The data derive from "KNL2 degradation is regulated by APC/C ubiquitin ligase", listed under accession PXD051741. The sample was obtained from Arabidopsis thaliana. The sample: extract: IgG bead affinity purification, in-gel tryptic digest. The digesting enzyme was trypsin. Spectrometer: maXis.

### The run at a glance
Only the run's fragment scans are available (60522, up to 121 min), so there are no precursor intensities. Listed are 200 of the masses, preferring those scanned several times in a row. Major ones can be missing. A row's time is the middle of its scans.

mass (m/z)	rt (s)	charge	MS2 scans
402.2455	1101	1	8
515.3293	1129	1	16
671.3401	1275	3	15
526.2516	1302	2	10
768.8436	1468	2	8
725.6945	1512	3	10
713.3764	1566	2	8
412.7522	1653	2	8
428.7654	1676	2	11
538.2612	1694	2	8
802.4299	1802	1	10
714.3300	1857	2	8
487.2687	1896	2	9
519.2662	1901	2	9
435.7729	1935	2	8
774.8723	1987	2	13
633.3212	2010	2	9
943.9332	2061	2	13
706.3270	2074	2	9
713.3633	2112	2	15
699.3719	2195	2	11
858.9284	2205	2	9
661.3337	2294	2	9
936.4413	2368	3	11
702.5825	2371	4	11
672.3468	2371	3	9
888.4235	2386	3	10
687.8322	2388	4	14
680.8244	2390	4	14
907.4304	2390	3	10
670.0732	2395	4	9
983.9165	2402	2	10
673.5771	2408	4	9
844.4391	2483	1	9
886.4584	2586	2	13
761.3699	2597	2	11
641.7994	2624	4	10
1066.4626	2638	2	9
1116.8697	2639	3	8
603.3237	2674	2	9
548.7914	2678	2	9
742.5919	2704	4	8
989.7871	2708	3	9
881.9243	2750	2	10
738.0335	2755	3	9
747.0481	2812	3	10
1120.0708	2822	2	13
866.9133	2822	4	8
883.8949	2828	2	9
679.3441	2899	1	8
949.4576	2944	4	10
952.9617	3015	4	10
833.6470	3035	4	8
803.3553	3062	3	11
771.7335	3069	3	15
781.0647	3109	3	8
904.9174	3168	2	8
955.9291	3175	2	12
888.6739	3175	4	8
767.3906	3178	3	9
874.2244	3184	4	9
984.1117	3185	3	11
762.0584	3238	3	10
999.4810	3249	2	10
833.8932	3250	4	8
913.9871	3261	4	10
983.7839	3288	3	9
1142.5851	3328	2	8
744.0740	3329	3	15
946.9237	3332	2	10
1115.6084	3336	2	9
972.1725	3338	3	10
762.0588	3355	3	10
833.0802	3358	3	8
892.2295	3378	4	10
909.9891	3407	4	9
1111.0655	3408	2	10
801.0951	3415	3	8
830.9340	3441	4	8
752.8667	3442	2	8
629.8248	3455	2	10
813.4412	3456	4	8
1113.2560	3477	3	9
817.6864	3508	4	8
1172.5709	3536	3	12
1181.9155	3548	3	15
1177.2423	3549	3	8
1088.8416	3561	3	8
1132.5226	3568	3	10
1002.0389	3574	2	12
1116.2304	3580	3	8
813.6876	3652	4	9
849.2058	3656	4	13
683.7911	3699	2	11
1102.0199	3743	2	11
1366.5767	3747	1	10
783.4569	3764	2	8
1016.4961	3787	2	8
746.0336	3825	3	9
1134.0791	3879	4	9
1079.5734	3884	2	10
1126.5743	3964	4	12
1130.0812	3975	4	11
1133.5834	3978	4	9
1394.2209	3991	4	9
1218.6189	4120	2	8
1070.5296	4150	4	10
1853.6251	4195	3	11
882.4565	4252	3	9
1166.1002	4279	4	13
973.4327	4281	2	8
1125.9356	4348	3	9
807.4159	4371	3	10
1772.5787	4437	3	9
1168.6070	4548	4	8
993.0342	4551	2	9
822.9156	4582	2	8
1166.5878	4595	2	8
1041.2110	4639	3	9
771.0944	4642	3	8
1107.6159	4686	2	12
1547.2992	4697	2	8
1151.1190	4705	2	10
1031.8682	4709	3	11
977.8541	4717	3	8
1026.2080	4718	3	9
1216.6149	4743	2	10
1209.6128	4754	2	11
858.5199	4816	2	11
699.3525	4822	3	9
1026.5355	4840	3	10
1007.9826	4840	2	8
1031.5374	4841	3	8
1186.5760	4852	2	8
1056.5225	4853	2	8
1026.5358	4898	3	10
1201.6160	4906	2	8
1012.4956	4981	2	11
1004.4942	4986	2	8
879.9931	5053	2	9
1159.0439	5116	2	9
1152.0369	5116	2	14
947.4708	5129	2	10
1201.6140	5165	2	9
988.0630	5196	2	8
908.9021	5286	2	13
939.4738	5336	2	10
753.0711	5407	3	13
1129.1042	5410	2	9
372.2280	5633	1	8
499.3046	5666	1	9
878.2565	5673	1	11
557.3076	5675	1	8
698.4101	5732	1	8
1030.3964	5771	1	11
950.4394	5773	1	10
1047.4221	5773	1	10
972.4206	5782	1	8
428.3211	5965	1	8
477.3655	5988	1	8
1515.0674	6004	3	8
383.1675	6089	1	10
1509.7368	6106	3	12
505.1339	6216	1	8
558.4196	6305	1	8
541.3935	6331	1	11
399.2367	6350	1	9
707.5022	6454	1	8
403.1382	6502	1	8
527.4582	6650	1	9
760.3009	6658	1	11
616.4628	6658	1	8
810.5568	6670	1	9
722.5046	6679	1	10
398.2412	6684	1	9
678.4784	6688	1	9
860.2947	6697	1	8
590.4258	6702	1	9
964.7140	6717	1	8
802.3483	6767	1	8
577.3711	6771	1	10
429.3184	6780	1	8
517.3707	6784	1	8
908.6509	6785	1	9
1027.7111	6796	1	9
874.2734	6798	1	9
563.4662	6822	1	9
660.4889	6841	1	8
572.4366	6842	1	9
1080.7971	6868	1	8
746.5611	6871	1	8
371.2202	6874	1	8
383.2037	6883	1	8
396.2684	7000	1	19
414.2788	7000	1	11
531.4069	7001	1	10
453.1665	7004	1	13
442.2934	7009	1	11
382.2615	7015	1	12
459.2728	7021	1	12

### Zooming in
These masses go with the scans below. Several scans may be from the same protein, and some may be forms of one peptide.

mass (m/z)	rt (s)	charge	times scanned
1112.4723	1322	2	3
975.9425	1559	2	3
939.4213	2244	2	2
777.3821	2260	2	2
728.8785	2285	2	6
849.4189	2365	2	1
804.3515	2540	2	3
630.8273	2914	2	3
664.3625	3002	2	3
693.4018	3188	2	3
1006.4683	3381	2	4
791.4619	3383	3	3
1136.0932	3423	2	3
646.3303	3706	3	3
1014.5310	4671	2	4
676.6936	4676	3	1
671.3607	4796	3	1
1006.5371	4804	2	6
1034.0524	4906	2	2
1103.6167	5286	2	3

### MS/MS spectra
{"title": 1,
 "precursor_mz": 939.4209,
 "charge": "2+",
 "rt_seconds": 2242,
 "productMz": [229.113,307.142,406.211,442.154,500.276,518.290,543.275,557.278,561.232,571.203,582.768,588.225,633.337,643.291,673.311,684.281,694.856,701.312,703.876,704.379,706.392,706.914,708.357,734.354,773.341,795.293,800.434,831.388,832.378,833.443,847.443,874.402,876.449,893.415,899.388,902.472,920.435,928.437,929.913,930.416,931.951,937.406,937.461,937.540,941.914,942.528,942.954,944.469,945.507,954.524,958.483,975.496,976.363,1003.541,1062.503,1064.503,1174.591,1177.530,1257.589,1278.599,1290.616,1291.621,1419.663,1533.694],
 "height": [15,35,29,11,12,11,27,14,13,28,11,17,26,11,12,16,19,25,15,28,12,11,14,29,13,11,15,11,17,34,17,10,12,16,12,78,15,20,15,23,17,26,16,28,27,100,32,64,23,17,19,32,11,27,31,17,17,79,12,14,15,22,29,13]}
Putative peptide: SEAGNELDC(cam)PTANLVC(cam)K (prob. 0.99)
Protein: Conserved oligomeric Golgi complex subunit 7 (COG7, Q9FGN0)
Interpreted peaks:
y2 307.142
y3 406.211
y5 633.337
y6 704.379
y8 902.472
y9 1062.503
y10 1177.530
y11 1290.616
y12 1419.663
y13 1533.694
y15 2+ 831.388
b6 588.225
b7 701.312
b9 976.363
b5-NH3 442.154
b6-NH3 571.203
b7-NH3 684.281
a7 673.311
precursor-H2O 2+ 930.416
y11 isotope 1291.621

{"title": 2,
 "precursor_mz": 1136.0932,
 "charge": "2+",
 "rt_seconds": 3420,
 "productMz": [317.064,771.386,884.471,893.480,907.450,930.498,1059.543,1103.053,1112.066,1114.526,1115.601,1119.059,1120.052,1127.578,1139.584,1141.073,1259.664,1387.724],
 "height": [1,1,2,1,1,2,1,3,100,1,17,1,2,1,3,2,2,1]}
Putative peptide: LQIASEEIGASLEEQSGGALLR (prob. 0.60)
Protein: Conserved oligomeric Golgi complex subunit 7 (COG7, Q9FGN0), if the peptide is right
Interpreted peaks:
y9 930.498
y10 1059.543
y12 1259.664
y14 1387.724
b7 771.386
b8 884.471
precursor-NH3 2+ 1127.578

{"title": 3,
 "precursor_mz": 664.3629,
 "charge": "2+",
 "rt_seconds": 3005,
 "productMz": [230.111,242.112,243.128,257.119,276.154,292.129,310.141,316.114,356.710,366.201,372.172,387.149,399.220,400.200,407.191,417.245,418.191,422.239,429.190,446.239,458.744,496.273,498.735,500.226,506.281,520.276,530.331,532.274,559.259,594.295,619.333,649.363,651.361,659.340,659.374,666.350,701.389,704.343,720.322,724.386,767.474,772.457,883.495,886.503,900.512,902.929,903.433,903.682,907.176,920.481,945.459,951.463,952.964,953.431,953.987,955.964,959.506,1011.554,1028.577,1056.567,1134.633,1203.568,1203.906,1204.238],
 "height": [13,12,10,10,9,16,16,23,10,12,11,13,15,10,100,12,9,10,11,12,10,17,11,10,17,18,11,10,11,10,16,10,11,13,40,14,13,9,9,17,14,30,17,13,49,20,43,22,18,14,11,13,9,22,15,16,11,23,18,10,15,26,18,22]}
Putative peptide: GELQQLEIELR (prob. 0.99)
Protein: DUF7725 domain-containing protein (At5g53620, A0A178UAS7)
Interpreted peaks:
y3 417.245
y4 530.331
y5 659.374
y6 772.457
y7 900.512
y8 1028.577
y7-NH3 883.495
y8-NH3 1011.554
y8-NH3 2+ 506.281

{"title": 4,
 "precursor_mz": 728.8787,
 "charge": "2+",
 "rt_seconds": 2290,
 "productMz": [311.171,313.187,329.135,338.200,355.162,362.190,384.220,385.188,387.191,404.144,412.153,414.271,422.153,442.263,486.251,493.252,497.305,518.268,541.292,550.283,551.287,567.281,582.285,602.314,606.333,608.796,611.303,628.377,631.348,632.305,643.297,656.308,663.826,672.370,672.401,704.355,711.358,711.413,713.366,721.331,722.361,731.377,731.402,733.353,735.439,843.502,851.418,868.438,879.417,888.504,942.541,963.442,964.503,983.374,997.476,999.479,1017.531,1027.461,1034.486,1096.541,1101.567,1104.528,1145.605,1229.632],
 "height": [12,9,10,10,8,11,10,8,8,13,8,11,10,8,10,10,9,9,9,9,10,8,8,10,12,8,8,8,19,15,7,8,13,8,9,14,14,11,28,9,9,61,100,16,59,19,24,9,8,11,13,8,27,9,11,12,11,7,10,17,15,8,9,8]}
Putative peptide: NIQHLFAESELR (prob. 0.90)
Protein: Conserved oligomeric Golgi complex subunit 7 (COG7, Q9FGN0)
Interpreted peaks:
y6 704.355
y7 851.418
y8 964.503
y9 1101.567
y9 2+ 551.287
y10 1229.632
b4 493.252
b5 606.333

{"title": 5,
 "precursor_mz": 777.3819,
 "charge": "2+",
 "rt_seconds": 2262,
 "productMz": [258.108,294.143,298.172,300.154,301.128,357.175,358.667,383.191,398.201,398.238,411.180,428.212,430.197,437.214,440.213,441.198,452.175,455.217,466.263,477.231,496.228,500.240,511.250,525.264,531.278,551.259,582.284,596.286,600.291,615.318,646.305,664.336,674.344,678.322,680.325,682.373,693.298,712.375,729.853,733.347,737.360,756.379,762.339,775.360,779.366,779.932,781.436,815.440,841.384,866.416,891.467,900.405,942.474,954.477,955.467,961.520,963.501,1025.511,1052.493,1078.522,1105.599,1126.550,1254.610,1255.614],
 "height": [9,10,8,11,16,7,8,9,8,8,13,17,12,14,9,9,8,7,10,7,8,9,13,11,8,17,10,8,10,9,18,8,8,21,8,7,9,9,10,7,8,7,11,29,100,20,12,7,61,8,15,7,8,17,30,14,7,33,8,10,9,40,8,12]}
Putative peptide: VAEGATALYM(ox)DQLR (prob. 0.99)
Protein: Conserved oligomeric Golgi complex subunit 7 (COG7, Q9FGN0)
Interpreted peaks:
y5 678.322
y6 841.384
y7 954.477
y8 1025.511
y9 1126.550
y11 1254.610
b3 300.154
b4 357.175
b5 428.212
b7 600.291
b6-H2O 511.250
b7-H2O 582.284
internal AEG 258.108

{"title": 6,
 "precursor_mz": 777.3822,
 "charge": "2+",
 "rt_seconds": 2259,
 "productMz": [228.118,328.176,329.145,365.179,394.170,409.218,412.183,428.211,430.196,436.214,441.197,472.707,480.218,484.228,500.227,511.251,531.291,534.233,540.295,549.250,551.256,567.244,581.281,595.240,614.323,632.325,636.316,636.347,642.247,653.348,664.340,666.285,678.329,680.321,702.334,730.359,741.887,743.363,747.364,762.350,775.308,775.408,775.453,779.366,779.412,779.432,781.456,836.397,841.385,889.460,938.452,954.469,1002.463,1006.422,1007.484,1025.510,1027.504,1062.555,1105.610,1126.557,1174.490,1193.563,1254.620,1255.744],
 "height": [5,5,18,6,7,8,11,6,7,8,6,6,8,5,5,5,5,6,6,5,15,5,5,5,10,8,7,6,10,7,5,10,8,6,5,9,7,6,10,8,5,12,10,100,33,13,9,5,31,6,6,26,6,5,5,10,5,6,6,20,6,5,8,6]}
The same precursor as scan 5 and at about the same time. Shared peaks include that scan's b5, y5, y6, y7, y8, y9 and y11.
Putative peptide: VAEGATALYM(ox)DQLR (prob. 0.99)
Protein: Conserved oligomeric Golgi complex subunit 7 (COG7, Q9FGN0)
Interpreted peaks:
y4 531.291
y5 678.329
y6 841.385
y7 954.469
y8 1025.510
y9 1126.557
y11 1254.620
b5 428.211
y5-CH4SO 614.323
y8-H2O 1007.484
y9-CH4SO 1062.555
b6-H2O 511.251

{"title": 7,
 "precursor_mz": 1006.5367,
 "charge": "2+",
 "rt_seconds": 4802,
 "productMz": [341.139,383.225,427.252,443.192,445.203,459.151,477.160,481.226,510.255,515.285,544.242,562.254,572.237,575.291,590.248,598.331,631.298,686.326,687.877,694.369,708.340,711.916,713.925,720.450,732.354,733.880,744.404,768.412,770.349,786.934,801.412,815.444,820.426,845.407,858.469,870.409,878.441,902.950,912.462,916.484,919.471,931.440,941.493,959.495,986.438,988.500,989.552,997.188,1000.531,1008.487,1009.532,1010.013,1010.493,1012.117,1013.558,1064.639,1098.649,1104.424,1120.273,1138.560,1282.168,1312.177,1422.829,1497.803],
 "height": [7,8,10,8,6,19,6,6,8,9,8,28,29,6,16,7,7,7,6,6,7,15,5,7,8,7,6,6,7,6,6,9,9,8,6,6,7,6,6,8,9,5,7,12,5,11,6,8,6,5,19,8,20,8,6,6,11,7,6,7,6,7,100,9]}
Putative peptide: MEESIPQVVVLLEAAVER (prob. 0.60)
Protein: Conserved oligomeric Golgi complex subunit 7 (COG7, Q9FGN0), if the peptide is right
Interpreted peaks:
y10 1098.649
y13 1422.829
y13 2+ 711.916
b4 477.160
b5 590.248
b4-H2O 459.151
b5-H2O 572.237
a5 562.254
internal LLEA 427.252

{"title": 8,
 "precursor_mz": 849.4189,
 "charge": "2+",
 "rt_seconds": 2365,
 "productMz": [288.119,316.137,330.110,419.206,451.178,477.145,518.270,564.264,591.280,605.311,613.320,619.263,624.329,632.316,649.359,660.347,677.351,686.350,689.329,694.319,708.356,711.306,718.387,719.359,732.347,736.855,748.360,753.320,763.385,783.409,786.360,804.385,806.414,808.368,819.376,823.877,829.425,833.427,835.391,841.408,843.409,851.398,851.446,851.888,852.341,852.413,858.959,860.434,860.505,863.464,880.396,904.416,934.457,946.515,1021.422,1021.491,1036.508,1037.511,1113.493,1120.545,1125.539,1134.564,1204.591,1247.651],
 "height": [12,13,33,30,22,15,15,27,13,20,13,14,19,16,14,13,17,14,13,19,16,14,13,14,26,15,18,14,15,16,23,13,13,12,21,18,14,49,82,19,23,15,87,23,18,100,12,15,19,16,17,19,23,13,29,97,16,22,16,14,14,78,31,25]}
Putative peptide: TGEYLLSVSQDQTTR (prob. 0.99)
Protein: Elongator complex protein 2 (ELP2, F4I1S7)
Interpreted peaks:
y6 748.360
y7 835.391
y8 934.457
y9 1021.491
y10 1134.564
y11 1247.651
y11 2+ 624.329
b3 288.119
b4 451.178
b5 564.264
b6 677.351
b8 863.464
a6 649.359

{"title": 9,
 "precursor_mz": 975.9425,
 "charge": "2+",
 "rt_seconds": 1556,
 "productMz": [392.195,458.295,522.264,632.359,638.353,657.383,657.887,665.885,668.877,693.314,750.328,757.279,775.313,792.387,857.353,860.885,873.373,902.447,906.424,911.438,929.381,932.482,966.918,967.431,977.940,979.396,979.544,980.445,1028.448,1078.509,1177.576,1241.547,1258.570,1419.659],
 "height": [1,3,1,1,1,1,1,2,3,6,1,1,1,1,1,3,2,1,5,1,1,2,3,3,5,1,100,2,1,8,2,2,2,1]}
Putative peptide: MVGENNEVTANVGGGSSSNK (prob. 0.90)
Protein: Chaperone protein ClpC1, chloroplastic (CLPC1, Q9FI56)
Interpreted peaks:
y8 693.314
y9 792.387
y10 906.424
y12 1078.509
y13 1177.576
y18 2+ 860.885
b8 873.373
b12 1258.570
b7-NH3 757.279
b12-NH3 1241.547
precursor-NH3 2+ 967.431

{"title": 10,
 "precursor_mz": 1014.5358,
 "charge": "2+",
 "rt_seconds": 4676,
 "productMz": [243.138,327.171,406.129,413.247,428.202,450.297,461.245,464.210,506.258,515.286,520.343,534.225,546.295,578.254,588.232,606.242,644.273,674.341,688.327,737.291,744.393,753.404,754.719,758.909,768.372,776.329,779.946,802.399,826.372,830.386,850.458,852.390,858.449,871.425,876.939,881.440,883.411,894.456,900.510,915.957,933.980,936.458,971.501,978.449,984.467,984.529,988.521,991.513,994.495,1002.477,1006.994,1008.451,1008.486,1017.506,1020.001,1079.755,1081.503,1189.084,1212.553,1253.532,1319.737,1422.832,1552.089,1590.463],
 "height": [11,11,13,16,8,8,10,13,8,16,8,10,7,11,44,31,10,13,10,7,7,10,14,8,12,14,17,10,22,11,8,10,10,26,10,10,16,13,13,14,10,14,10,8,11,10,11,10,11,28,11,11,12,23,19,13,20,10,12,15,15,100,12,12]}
Putative peptide: M(ox)EESIPQVVVLLEAAVER (prob. 0.60)
Protein: Conserved oligomeric Golgi complex subunit 7 (COG7, Q9FGN0), if the peptide is right
Interpreted peaks:
y6 674.341
y8 900.510
y13 1422.832
b3 406.129
b5 606.242
b5-H2O 588.232

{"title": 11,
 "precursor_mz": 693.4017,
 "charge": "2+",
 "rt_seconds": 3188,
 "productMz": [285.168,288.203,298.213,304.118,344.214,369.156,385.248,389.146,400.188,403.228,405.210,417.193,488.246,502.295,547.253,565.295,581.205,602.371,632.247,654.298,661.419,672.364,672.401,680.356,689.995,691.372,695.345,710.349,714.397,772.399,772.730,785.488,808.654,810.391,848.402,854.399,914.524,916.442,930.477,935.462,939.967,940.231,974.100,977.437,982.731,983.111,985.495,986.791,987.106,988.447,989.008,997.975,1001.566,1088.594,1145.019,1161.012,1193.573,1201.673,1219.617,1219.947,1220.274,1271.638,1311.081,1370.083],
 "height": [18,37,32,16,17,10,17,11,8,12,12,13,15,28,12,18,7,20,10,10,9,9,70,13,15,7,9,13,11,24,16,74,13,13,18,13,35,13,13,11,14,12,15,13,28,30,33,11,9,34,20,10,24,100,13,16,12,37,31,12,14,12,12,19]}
Putative peptide: AILSSEIAVVDLR (prob. 0.99)
Protein: Conserved oligomeric Golgi complex subunit 7 (COG7, Q9FGN0)
Interpreted peaks:
y2 288.203
y3 403.228
y4 502.295
y6 672.401
y7 785.488
y8 914.524
y9 1001.566
y10 1088.594
y11 1201.673
b3 298.213
b4 385.248
b7 714.397

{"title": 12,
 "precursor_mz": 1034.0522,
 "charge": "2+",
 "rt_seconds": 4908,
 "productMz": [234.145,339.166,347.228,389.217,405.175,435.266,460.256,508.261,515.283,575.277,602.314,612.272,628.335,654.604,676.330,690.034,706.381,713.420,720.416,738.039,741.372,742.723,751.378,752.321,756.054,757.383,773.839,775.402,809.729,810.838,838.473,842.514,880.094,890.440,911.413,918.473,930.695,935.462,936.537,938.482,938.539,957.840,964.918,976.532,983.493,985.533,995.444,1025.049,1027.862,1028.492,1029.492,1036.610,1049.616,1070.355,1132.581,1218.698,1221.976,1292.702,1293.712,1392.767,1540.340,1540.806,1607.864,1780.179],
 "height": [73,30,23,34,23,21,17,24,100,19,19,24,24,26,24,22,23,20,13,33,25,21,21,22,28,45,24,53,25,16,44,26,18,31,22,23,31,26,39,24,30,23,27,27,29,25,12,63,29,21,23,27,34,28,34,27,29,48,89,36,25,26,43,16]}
Putative peptide: VAAFADTVNELVYDVLISK (prob. 0.99)
Protein: Conserved oligomeric Golgi complex subunit 7 (COG7, Q9FGN0)
Interpreted peaks:
y2 234.145
y3 347.228
y8 936.537
y9 1049.616
y11 1292.702
y14 1607.864
b4 389.217
b5 460.256
b6 575.277
b7 676.330
b8 775.402
b8-H2O 757.383
precursor-H2O 2+ 1025.049
internal AFAD 405.175

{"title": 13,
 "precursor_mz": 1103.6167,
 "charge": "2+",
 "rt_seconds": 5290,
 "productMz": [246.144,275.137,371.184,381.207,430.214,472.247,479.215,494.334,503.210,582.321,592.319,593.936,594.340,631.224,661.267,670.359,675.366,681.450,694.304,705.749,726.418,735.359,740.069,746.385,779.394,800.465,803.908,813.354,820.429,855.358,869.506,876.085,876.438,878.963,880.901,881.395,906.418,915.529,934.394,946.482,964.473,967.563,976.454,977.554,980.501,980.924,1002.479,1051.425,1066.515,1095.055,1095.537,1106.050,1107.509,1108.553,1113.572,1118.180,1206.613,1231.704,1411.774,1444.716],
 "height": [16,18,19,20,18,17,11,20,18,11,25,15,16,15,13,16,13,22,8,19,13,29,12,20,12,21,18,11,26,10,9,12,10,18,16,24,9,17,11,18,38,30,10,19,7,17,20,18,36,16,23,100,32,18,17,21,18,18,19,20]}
Putative peptide: LGMTPLLAAVYVGALQNIFSK (prob. 0.60)
Protein: ADP,ATP carrier protein 2, chloroplastic (AATP2, P92935) (or a close relative), if the peptide is right
Interpreted peaks:
y3 381.207
y9 977.554
b7 726.418
b10 967.563

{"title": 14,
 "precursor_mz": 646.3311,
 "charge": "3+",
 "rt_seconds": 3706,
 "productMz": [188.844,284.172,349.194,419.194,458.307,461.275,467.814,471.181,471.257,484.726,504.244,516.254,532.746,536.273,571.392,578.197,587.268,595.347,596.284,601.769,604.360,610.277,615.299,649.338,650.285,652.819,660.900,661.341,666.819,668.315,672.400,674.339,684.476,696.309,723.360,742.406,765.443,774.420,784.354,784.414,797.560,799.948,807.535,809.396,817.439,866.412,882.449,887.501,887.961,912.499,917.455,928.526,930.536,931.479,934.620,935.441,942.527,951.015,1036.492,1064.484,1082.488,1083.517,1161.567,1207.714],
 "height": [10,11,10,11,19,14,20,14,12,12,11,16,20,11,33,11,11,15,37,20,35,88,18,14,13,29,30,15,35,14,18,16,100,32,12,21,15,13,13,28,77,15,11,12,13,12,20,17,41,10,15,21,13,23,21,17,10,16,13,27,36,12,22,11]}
Putative peptide: YALLESVETFSGLGWHK (prob. 0.90)
Protein: DUF724 domain-containing protein 3 (DUF3, Q9FZD9)
Interpreted peaks:
y2 284.172
y6 2+ 349.194
y7 784.414
y8 931.479
y10 1161.567
y12 2+ 674.339
b4 461.275

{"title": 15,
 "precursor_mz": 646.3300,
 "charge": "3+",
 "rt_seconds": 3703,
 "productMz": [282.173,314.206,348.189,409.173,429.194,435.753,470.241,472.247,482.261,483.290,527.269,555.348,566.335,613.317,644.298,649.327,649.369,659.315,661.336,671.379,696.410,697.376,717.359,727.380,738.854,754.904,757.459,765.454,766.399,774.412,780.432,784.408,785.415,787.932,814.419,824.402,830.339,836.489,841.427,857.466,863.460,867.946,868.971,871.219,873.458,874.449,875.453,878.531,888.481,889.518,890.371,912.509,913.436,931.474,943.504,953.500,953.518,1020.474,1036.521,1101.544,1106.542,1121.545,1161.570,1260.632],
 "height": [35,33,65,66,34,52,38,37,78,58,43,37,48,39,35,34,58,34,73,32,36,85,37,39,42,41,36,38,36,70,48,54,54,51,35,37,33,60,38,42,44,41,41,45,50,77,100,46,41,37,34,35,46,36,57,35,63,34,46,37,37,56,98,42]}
Same precursor as scan 14 and at about the same time. Recurring here: scan 14's y7, y8 and y10.
Putative peptide: YALLESVETFSGLGWHK (prob. 0.99)
Protein: DUF724 domain-containing protein 3 (DUF3, Q9FZD9)
Interpreted peaks:
y4 527.269
y6 697.376
y7 784.408
y8 931.474
y10 1161.570
y11 1260.632
y13 2+ 738.854
b3 348.189
y7-H2O 766.399
y7 isotope 785.415

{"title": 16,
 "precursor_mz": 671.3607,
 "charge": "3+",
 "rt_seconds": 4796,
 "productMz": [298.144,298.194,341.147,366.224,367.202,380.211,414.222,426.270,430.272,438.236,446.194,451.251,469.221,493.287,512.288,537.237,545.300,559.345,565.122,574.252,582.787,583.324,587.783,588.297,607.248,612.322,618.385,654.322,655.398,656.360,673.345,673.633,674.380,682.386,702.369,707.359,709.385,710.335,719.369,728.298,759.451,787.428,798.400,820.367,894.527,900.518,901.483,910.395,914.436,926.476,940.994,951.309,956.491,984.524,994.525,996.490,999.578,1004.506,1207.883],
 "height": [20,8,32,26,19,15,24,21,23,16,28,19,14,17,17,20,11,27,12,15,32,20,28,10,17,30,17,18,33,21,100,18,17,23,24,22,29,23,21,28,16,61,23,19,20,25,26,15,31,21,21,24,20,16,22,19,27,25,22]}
Putative peptide: MEESIPQVVVLLEAAVER (prob. 0.90)
Protein: Conserved oligomeric Golgi complex subunit 7 (COG7, Q9FGN0)
Interpreted peaks:
y5 545.300
y7 787.428
y8 900.518
y9 999.578
b8 914.436
y14-H2O 2+ 759.451
b9-NH3 996.490

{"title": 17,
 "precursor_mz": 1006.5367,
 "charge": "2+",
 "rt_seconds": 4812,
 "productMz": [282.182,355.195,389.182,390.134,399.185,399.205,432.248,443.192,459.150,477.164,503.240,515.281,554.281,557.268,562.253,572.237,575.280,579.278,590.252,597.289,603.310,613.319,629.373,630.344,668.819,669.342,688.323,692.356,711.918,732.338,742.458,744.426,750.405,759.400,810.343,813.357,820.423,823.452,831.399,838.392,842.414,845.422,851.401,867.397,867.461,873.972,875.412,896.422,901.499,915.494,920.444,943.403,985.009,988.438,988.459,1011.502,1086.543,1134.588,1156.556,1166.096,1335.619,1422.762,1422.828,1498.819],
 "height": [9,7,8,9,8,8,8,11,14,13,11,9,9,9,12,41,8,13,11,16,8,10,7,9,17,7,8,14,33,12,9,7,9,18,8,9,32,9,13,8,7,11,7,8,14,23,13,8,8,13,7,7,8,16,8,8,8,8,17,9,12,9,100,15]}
Putative peptide: MEESIPQVVVLLEAAVER (prob. 0.60)
Protein: Conserved oligomeric Golgi complex subunit 7 (COG7, Q9FGN0), if the peptide is right
Interpreted peaks:
y13 1422.828
y13 2+ 711.918
b3 390.134
b4 477.164
b5 590.252
b4-H2O 459.150
b5-H2O 572.237
b8-H2O 896.422
a5 562.253

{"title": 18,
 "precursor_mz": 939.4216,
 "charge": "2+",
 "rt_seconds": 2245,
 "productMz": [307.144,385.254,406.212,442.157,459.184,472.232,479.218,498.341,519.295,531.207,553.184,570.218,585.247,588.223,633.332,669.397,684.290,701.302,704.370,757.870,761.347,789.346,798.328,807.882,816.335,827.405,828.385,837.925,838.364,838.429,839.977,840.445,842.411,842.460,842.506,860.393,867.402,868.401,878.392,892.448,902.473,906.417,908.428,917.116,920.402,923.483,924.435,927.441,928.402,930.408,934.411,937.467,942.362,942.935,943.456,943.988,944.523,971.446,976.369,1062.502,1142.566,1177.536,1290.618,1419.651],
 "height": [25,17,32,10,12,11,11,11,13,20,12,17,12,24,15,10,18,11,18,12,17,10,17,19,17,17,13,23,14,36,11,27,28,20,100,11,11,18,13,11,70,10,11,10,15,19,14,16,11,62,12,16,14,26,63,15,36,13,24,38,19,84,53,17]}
The same precursor as scan 1 and at about the same time. Shared peaks include that scan's y3, y5, y6, y8, y9, y10, y11 and y12.
Putative peptide: SEAGNELDC(cam)PTANLVC(cam)K (prob. 0.99)
Protein: Conserved oligomeric Golgi complex subunit 7 (COG7, Q9FGN0)
Interpreted peaks:
y2 307.144
y3 406.212
y4 519.295
y5 633.332
y6 704.370
y8 902.473
y9 1062.502
y10 1177.536
y11 1290.618
y12 1419.651
b5 459.184
b6 588.223
b7 701.302
b8 816.335
b9 976.369
b5-NH3 442.157
b6-H2O 570.218
b7-NH3 684.290
b8-H2O 798.328
precursor-H2O 2+ 930.408

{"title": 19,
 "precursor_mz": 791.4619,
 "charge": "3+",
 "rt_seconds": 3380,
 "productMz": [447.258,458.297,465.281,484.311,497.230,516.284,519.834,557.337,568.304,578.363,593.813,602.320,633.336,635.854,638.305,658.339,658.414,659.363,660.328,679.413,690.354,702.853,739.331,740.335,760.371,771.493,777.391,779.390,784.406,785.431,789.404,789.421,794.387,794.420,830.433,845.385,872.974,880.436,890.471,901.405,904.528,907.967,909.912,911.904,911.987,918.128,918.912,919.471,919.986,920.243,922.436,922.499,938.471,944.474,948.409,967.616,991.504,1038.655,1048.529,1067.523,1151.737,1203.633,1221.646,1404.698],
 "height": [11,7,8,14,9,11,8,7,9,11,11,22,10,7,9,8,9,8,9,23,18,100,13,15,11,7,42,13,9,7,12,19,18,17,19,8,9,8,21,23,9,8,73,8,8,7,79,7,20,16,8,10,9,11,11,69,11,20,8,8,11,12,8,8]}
Putative peptide: THLLITPQETSIAPVITVTPLK (prob. 0.90)
Protein: DUF724 domain-containing protein 3 (DUF3, Q9FZD9)
Interpreted peaks:
y4 458.297
y6 658.414
y7 771.493
y9 967.616
y9 2+ 484.311
y10 1038.655
y10 2+ 519.834
y11 1151.737
b4 465.281
b5 578.363
b6 679.413
b8 904.528
b11 1221.646
b11-H2O 1203.633
b11-H2O 2+ 602.320
b12-NH3 2+ 659.363

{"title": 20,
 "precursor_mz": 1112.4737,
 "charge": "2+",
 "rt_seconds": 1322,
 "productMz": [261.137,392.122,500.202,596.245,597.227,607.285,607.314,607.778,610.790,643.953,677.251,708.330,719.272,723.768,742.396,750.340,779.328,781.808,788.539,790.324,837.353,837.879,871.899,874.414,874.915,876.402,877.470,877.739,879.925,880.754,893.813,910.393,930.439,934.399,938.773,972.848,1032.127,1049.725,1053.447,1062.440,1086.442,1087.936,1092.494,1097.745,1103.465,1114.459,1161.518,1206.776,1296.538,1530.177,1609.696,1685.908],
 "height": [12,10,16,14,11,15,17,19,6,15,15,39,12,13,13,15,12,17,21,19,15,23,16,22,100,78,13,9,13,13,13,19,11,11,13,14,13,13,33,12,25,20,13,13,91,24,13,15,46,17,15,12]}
Putative peptide: EQNQNSNLNETDETC(cam)NVSK (prob. 0.90)
Protein: DUF724 domain-containing protein 3 (DUF3, Q9FZD9)
Interpreted peaks:
y5 607.285
y6 708.330
y9 1053.447
y11 1296.538
b4 500.202
y8-H2O 934.399
b5-H2O 596.245
b5-NH3 597.227
b8-H2O 910.393
precursor-H2O 2+ 1103.465

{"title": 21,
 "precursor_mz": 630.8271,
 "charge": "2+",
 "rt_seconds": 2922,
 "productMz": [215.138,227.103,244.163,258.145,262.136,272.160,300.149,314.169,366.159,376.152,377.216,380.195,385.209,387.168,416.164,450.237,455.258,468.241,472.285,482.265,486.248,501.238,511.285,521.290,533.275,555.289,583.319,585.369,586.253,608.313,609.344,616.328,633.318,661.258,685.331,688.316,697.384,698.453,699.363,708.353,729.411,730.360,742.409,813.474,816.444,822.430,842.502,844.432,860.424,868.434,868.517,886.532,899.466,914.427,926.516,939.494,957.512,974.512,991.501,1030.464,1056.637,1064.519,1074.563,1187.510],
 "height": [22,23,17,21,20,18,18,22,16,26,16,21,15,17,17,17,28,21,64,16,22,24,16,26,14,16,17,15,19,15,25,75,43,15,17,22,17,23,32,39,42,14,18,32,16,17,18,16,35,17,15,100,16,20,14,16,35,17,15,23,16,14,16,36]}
Putative peptide: GVM(ox)DLLSGDLPK (prob. 0.99)
Protein: Conserved oligomeric Golgi complex subunit 7 (COG7, Q9FGN0)
Interpreted peaks:
y2 244.163
y4 472.285
y6 616.328
y7 729.411
y8 842.502
y9 957.512
y4-NH3 455.258
y5-H2O 511.285
b5-CH4SO 468.241

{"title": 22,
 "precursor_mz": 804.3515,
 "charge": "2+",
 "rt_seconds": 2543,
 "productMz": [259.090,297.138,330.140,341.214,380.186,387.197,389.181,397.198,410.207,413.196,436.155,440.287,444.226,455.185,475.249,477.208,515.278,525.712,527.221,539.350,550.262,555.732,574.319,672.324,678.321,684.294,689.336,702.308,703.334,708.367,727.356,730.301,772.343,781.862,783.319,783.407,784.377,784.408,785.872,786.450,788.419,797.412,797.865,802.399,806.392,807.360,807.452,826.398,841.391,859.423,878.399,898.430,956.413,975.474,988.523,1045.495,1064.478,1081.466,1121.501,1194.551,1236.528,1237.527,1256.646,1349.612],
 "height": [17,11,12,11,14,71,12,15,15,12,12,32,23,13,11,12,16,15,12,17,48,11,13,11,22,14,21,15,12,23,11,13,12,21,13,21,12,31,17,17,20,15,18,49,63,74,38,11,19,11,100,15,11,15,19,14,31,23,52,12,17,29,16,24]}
Putative peptide: EELDGWAEQYPDR (prob. 0.99)
Protein: Nitrate reductase [NADH] 2 (NIA2, P11035)
Interpreted peaks:
y3 387.197
y4 550.262
y5 678.321
y6 807.360
y7 878.399
y8 1064.478
y9 1121.501
y10 1236.528
y11 1349.612
b2 259.090
b6 730.301
a6 702.308
internal QYP 389.181

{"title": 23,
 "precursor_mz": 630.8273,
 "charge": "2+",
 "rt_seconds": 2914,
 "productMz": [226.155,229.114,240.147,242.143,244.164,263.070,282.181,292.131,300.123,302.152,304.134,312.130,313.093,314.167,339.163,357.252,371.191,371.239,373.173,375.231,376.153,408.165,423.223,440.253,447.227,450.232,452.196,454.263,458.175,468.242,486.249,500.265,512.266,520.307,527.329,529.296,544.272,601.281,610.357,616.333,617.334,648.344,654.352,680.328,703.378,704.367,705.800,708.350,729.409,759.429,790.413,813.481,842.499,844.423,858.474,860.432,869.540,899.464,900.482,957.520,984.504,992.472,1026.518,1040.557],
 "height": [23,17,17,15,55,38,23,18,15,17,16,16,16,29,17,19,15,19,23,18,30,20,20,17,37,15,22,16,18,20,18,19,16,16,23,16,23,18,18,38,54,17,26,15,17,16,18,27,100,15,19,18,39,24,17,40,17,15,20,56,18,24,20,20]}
Same precursor as scan 21 and at about the same time. The peaks in common include that scan's y2, y6, y7, y8 and y9.
Putative peptide: GVM(ox)DLLSGDLPK (prob. 0.99)
Protein: Conserved oligomeric Golgi complex subunit 7 (COG7, Q9FGN0)
Interpreted peaks:
y2 244.164
y3 357.252
y5 529.296
y6 616.333
y7 729.409
y8 842.499
y9 957.520
b3 304.134
y2-H2O 226.155
y4-H2O 454.263
y5-NH3 512.266
y10-CH4SO 1040.557
y10-NH3 2+ 544.272
b5-CH4SO 468.242
internal LSGD 373.173
internal M(ox)DL 376.153

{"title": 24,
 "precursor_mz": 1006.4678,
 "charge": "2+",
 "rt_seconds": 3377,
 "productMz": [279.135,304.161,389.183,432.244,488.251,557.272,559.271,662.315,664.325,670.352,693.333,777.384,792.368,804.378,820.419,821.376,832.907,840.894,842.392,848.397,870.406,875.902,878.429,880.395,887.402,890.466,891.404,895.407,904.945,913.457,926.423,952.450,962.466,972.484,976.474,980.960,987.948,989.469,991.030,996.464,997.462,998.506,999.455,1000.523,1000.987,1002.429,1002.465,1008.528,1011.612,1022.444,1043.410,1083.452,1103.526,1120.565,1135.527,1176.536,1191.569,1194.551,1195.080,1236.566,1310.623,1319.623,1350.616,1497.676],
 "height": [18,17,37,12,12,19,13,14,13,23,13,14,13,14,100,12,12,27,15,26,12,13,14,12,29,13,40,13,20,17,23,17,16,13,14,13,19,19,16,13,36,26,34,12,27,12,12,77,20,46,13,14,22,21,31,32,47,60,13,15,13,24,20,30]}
Putative peptide: SLEGQFNTLMSEEELER (prob. 0.99)
Protein: ADP,ATP carrier protein 2, chloroplastic (AATP2, P92935)
Interpreted peaks:
y2 304.161
y6 804.378
y7 891.404
y8 1022.444
y9 1135.527
y10 1236.566
y11 1350.616
y12 1497.676
b6 662.315
b9-H2O 972.484
b10-H2O 1103.526
precursor-H2O 2+ 997.462

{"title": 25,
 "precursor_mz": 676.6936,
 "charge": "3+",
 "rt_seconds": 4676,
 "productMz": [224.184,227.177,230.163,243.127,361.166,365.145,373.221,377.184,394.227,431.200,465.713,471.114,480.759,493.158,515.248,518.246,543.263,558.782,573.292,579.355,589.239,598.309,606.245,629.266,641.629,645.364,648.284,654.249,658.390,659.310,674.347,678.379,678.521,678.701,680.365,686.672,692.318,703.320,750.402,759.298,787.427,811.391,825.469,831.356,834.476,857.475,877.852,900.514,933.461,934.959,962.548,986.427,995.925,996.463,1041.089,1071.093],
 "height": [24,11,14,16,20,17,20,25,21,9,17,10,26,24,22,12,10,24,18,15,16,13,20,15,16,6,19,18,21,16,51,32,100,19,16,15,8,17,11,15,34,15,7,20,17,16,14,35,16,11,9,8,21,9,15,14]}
Putative peptide: M(ox)EESIPQVVVLLEAAVER (prob. 0.90)
Protein: Conserved oligomeric Golgi complex subunit 7 (COG7, Q9FGN0)
Interpreted peaks:
y6 674.347
y7 787.427
y8 900.514
b4 493.158
b5 606.245
b7 831.356

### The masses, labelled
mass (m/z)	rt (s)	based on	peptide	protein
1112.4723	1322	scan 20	EQNQNSNLNETDETC(cam)NVSK	DUF3
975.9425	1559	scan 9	MVGENNEVTANVGGGSSSNK	CLPC1
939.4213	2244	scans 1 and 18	SEAGNELDC(cam)PTANLVC(cam)K	COG7
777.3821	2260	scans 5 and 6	VAEGATALYM(ox)DQLR	COG7
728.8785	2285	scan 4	NIQHLFAESELR	COG7
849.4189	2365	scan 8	TGEYLLSVSQDQTTR	ELP2
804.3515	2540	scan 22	EELDGWAEQYPDR	NIA2
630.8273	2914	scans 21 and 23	GVM(ox)DLLSGDLPK	COG7
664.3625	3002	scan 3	GELQQLEIELR	DUF7725 domain-containing protein (A0A178UAS7)
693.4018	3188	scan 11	AILSSEIAVVDLR	COG7
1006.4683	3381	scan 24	SLEGQFNTLMSEEELER	AATP2
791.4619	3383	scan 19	THLLITPQETSIAPVITVTPLK	DUF3
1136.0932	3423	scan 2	LQIASEEIGASLEEQSGGALLR (uncertain)	COG7, if the peptide is right
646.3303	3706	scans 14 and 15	YALLESVETFSGLGWHK	DUF3
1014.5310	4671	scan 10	M(ox)EESIPQVVVLLEAAVER (uncertain)	COG7, if the peptide is right
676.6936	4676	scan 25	M(ox)EESIPQVVVLLEAAVER	COG7
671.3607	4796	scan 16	MEESIPQVVVLLEAAVER	COG7
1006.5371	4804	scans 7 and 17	MEESIPQVVVLLEAAVER (uncertain)	COG7, if the peptide is right
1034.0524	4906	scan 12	VAAFADTVNELVYDVLISK	COG7
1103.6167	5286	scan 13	LGMTPLLAAVYVGALQNIFSK (uncertain)	AATP2 (or a close relative), if the peptide is right

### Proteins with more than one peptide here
- Scans 1, 4, 5, 6, 11, 12, 16, 18, 21, 23 and 25: 7 peptides of Conserved oligomeric Golgi complex subunit 7 (COG7, Q9FGN0). These scans cover residues 342-353, 378-389, 415-427, 448-465, 648-666, 745-758 and 813-829 of its 836 residues. Scans 2, 7, 10 and 17 may belong here too.
- Scans 14, 15, 19 and 20: 3 peptides of DUF724 domain-containing protein 3 (DUF3, Q9FZD9). These scans cover residues 226-242, 361-382 and 432-450 of its 695 residues.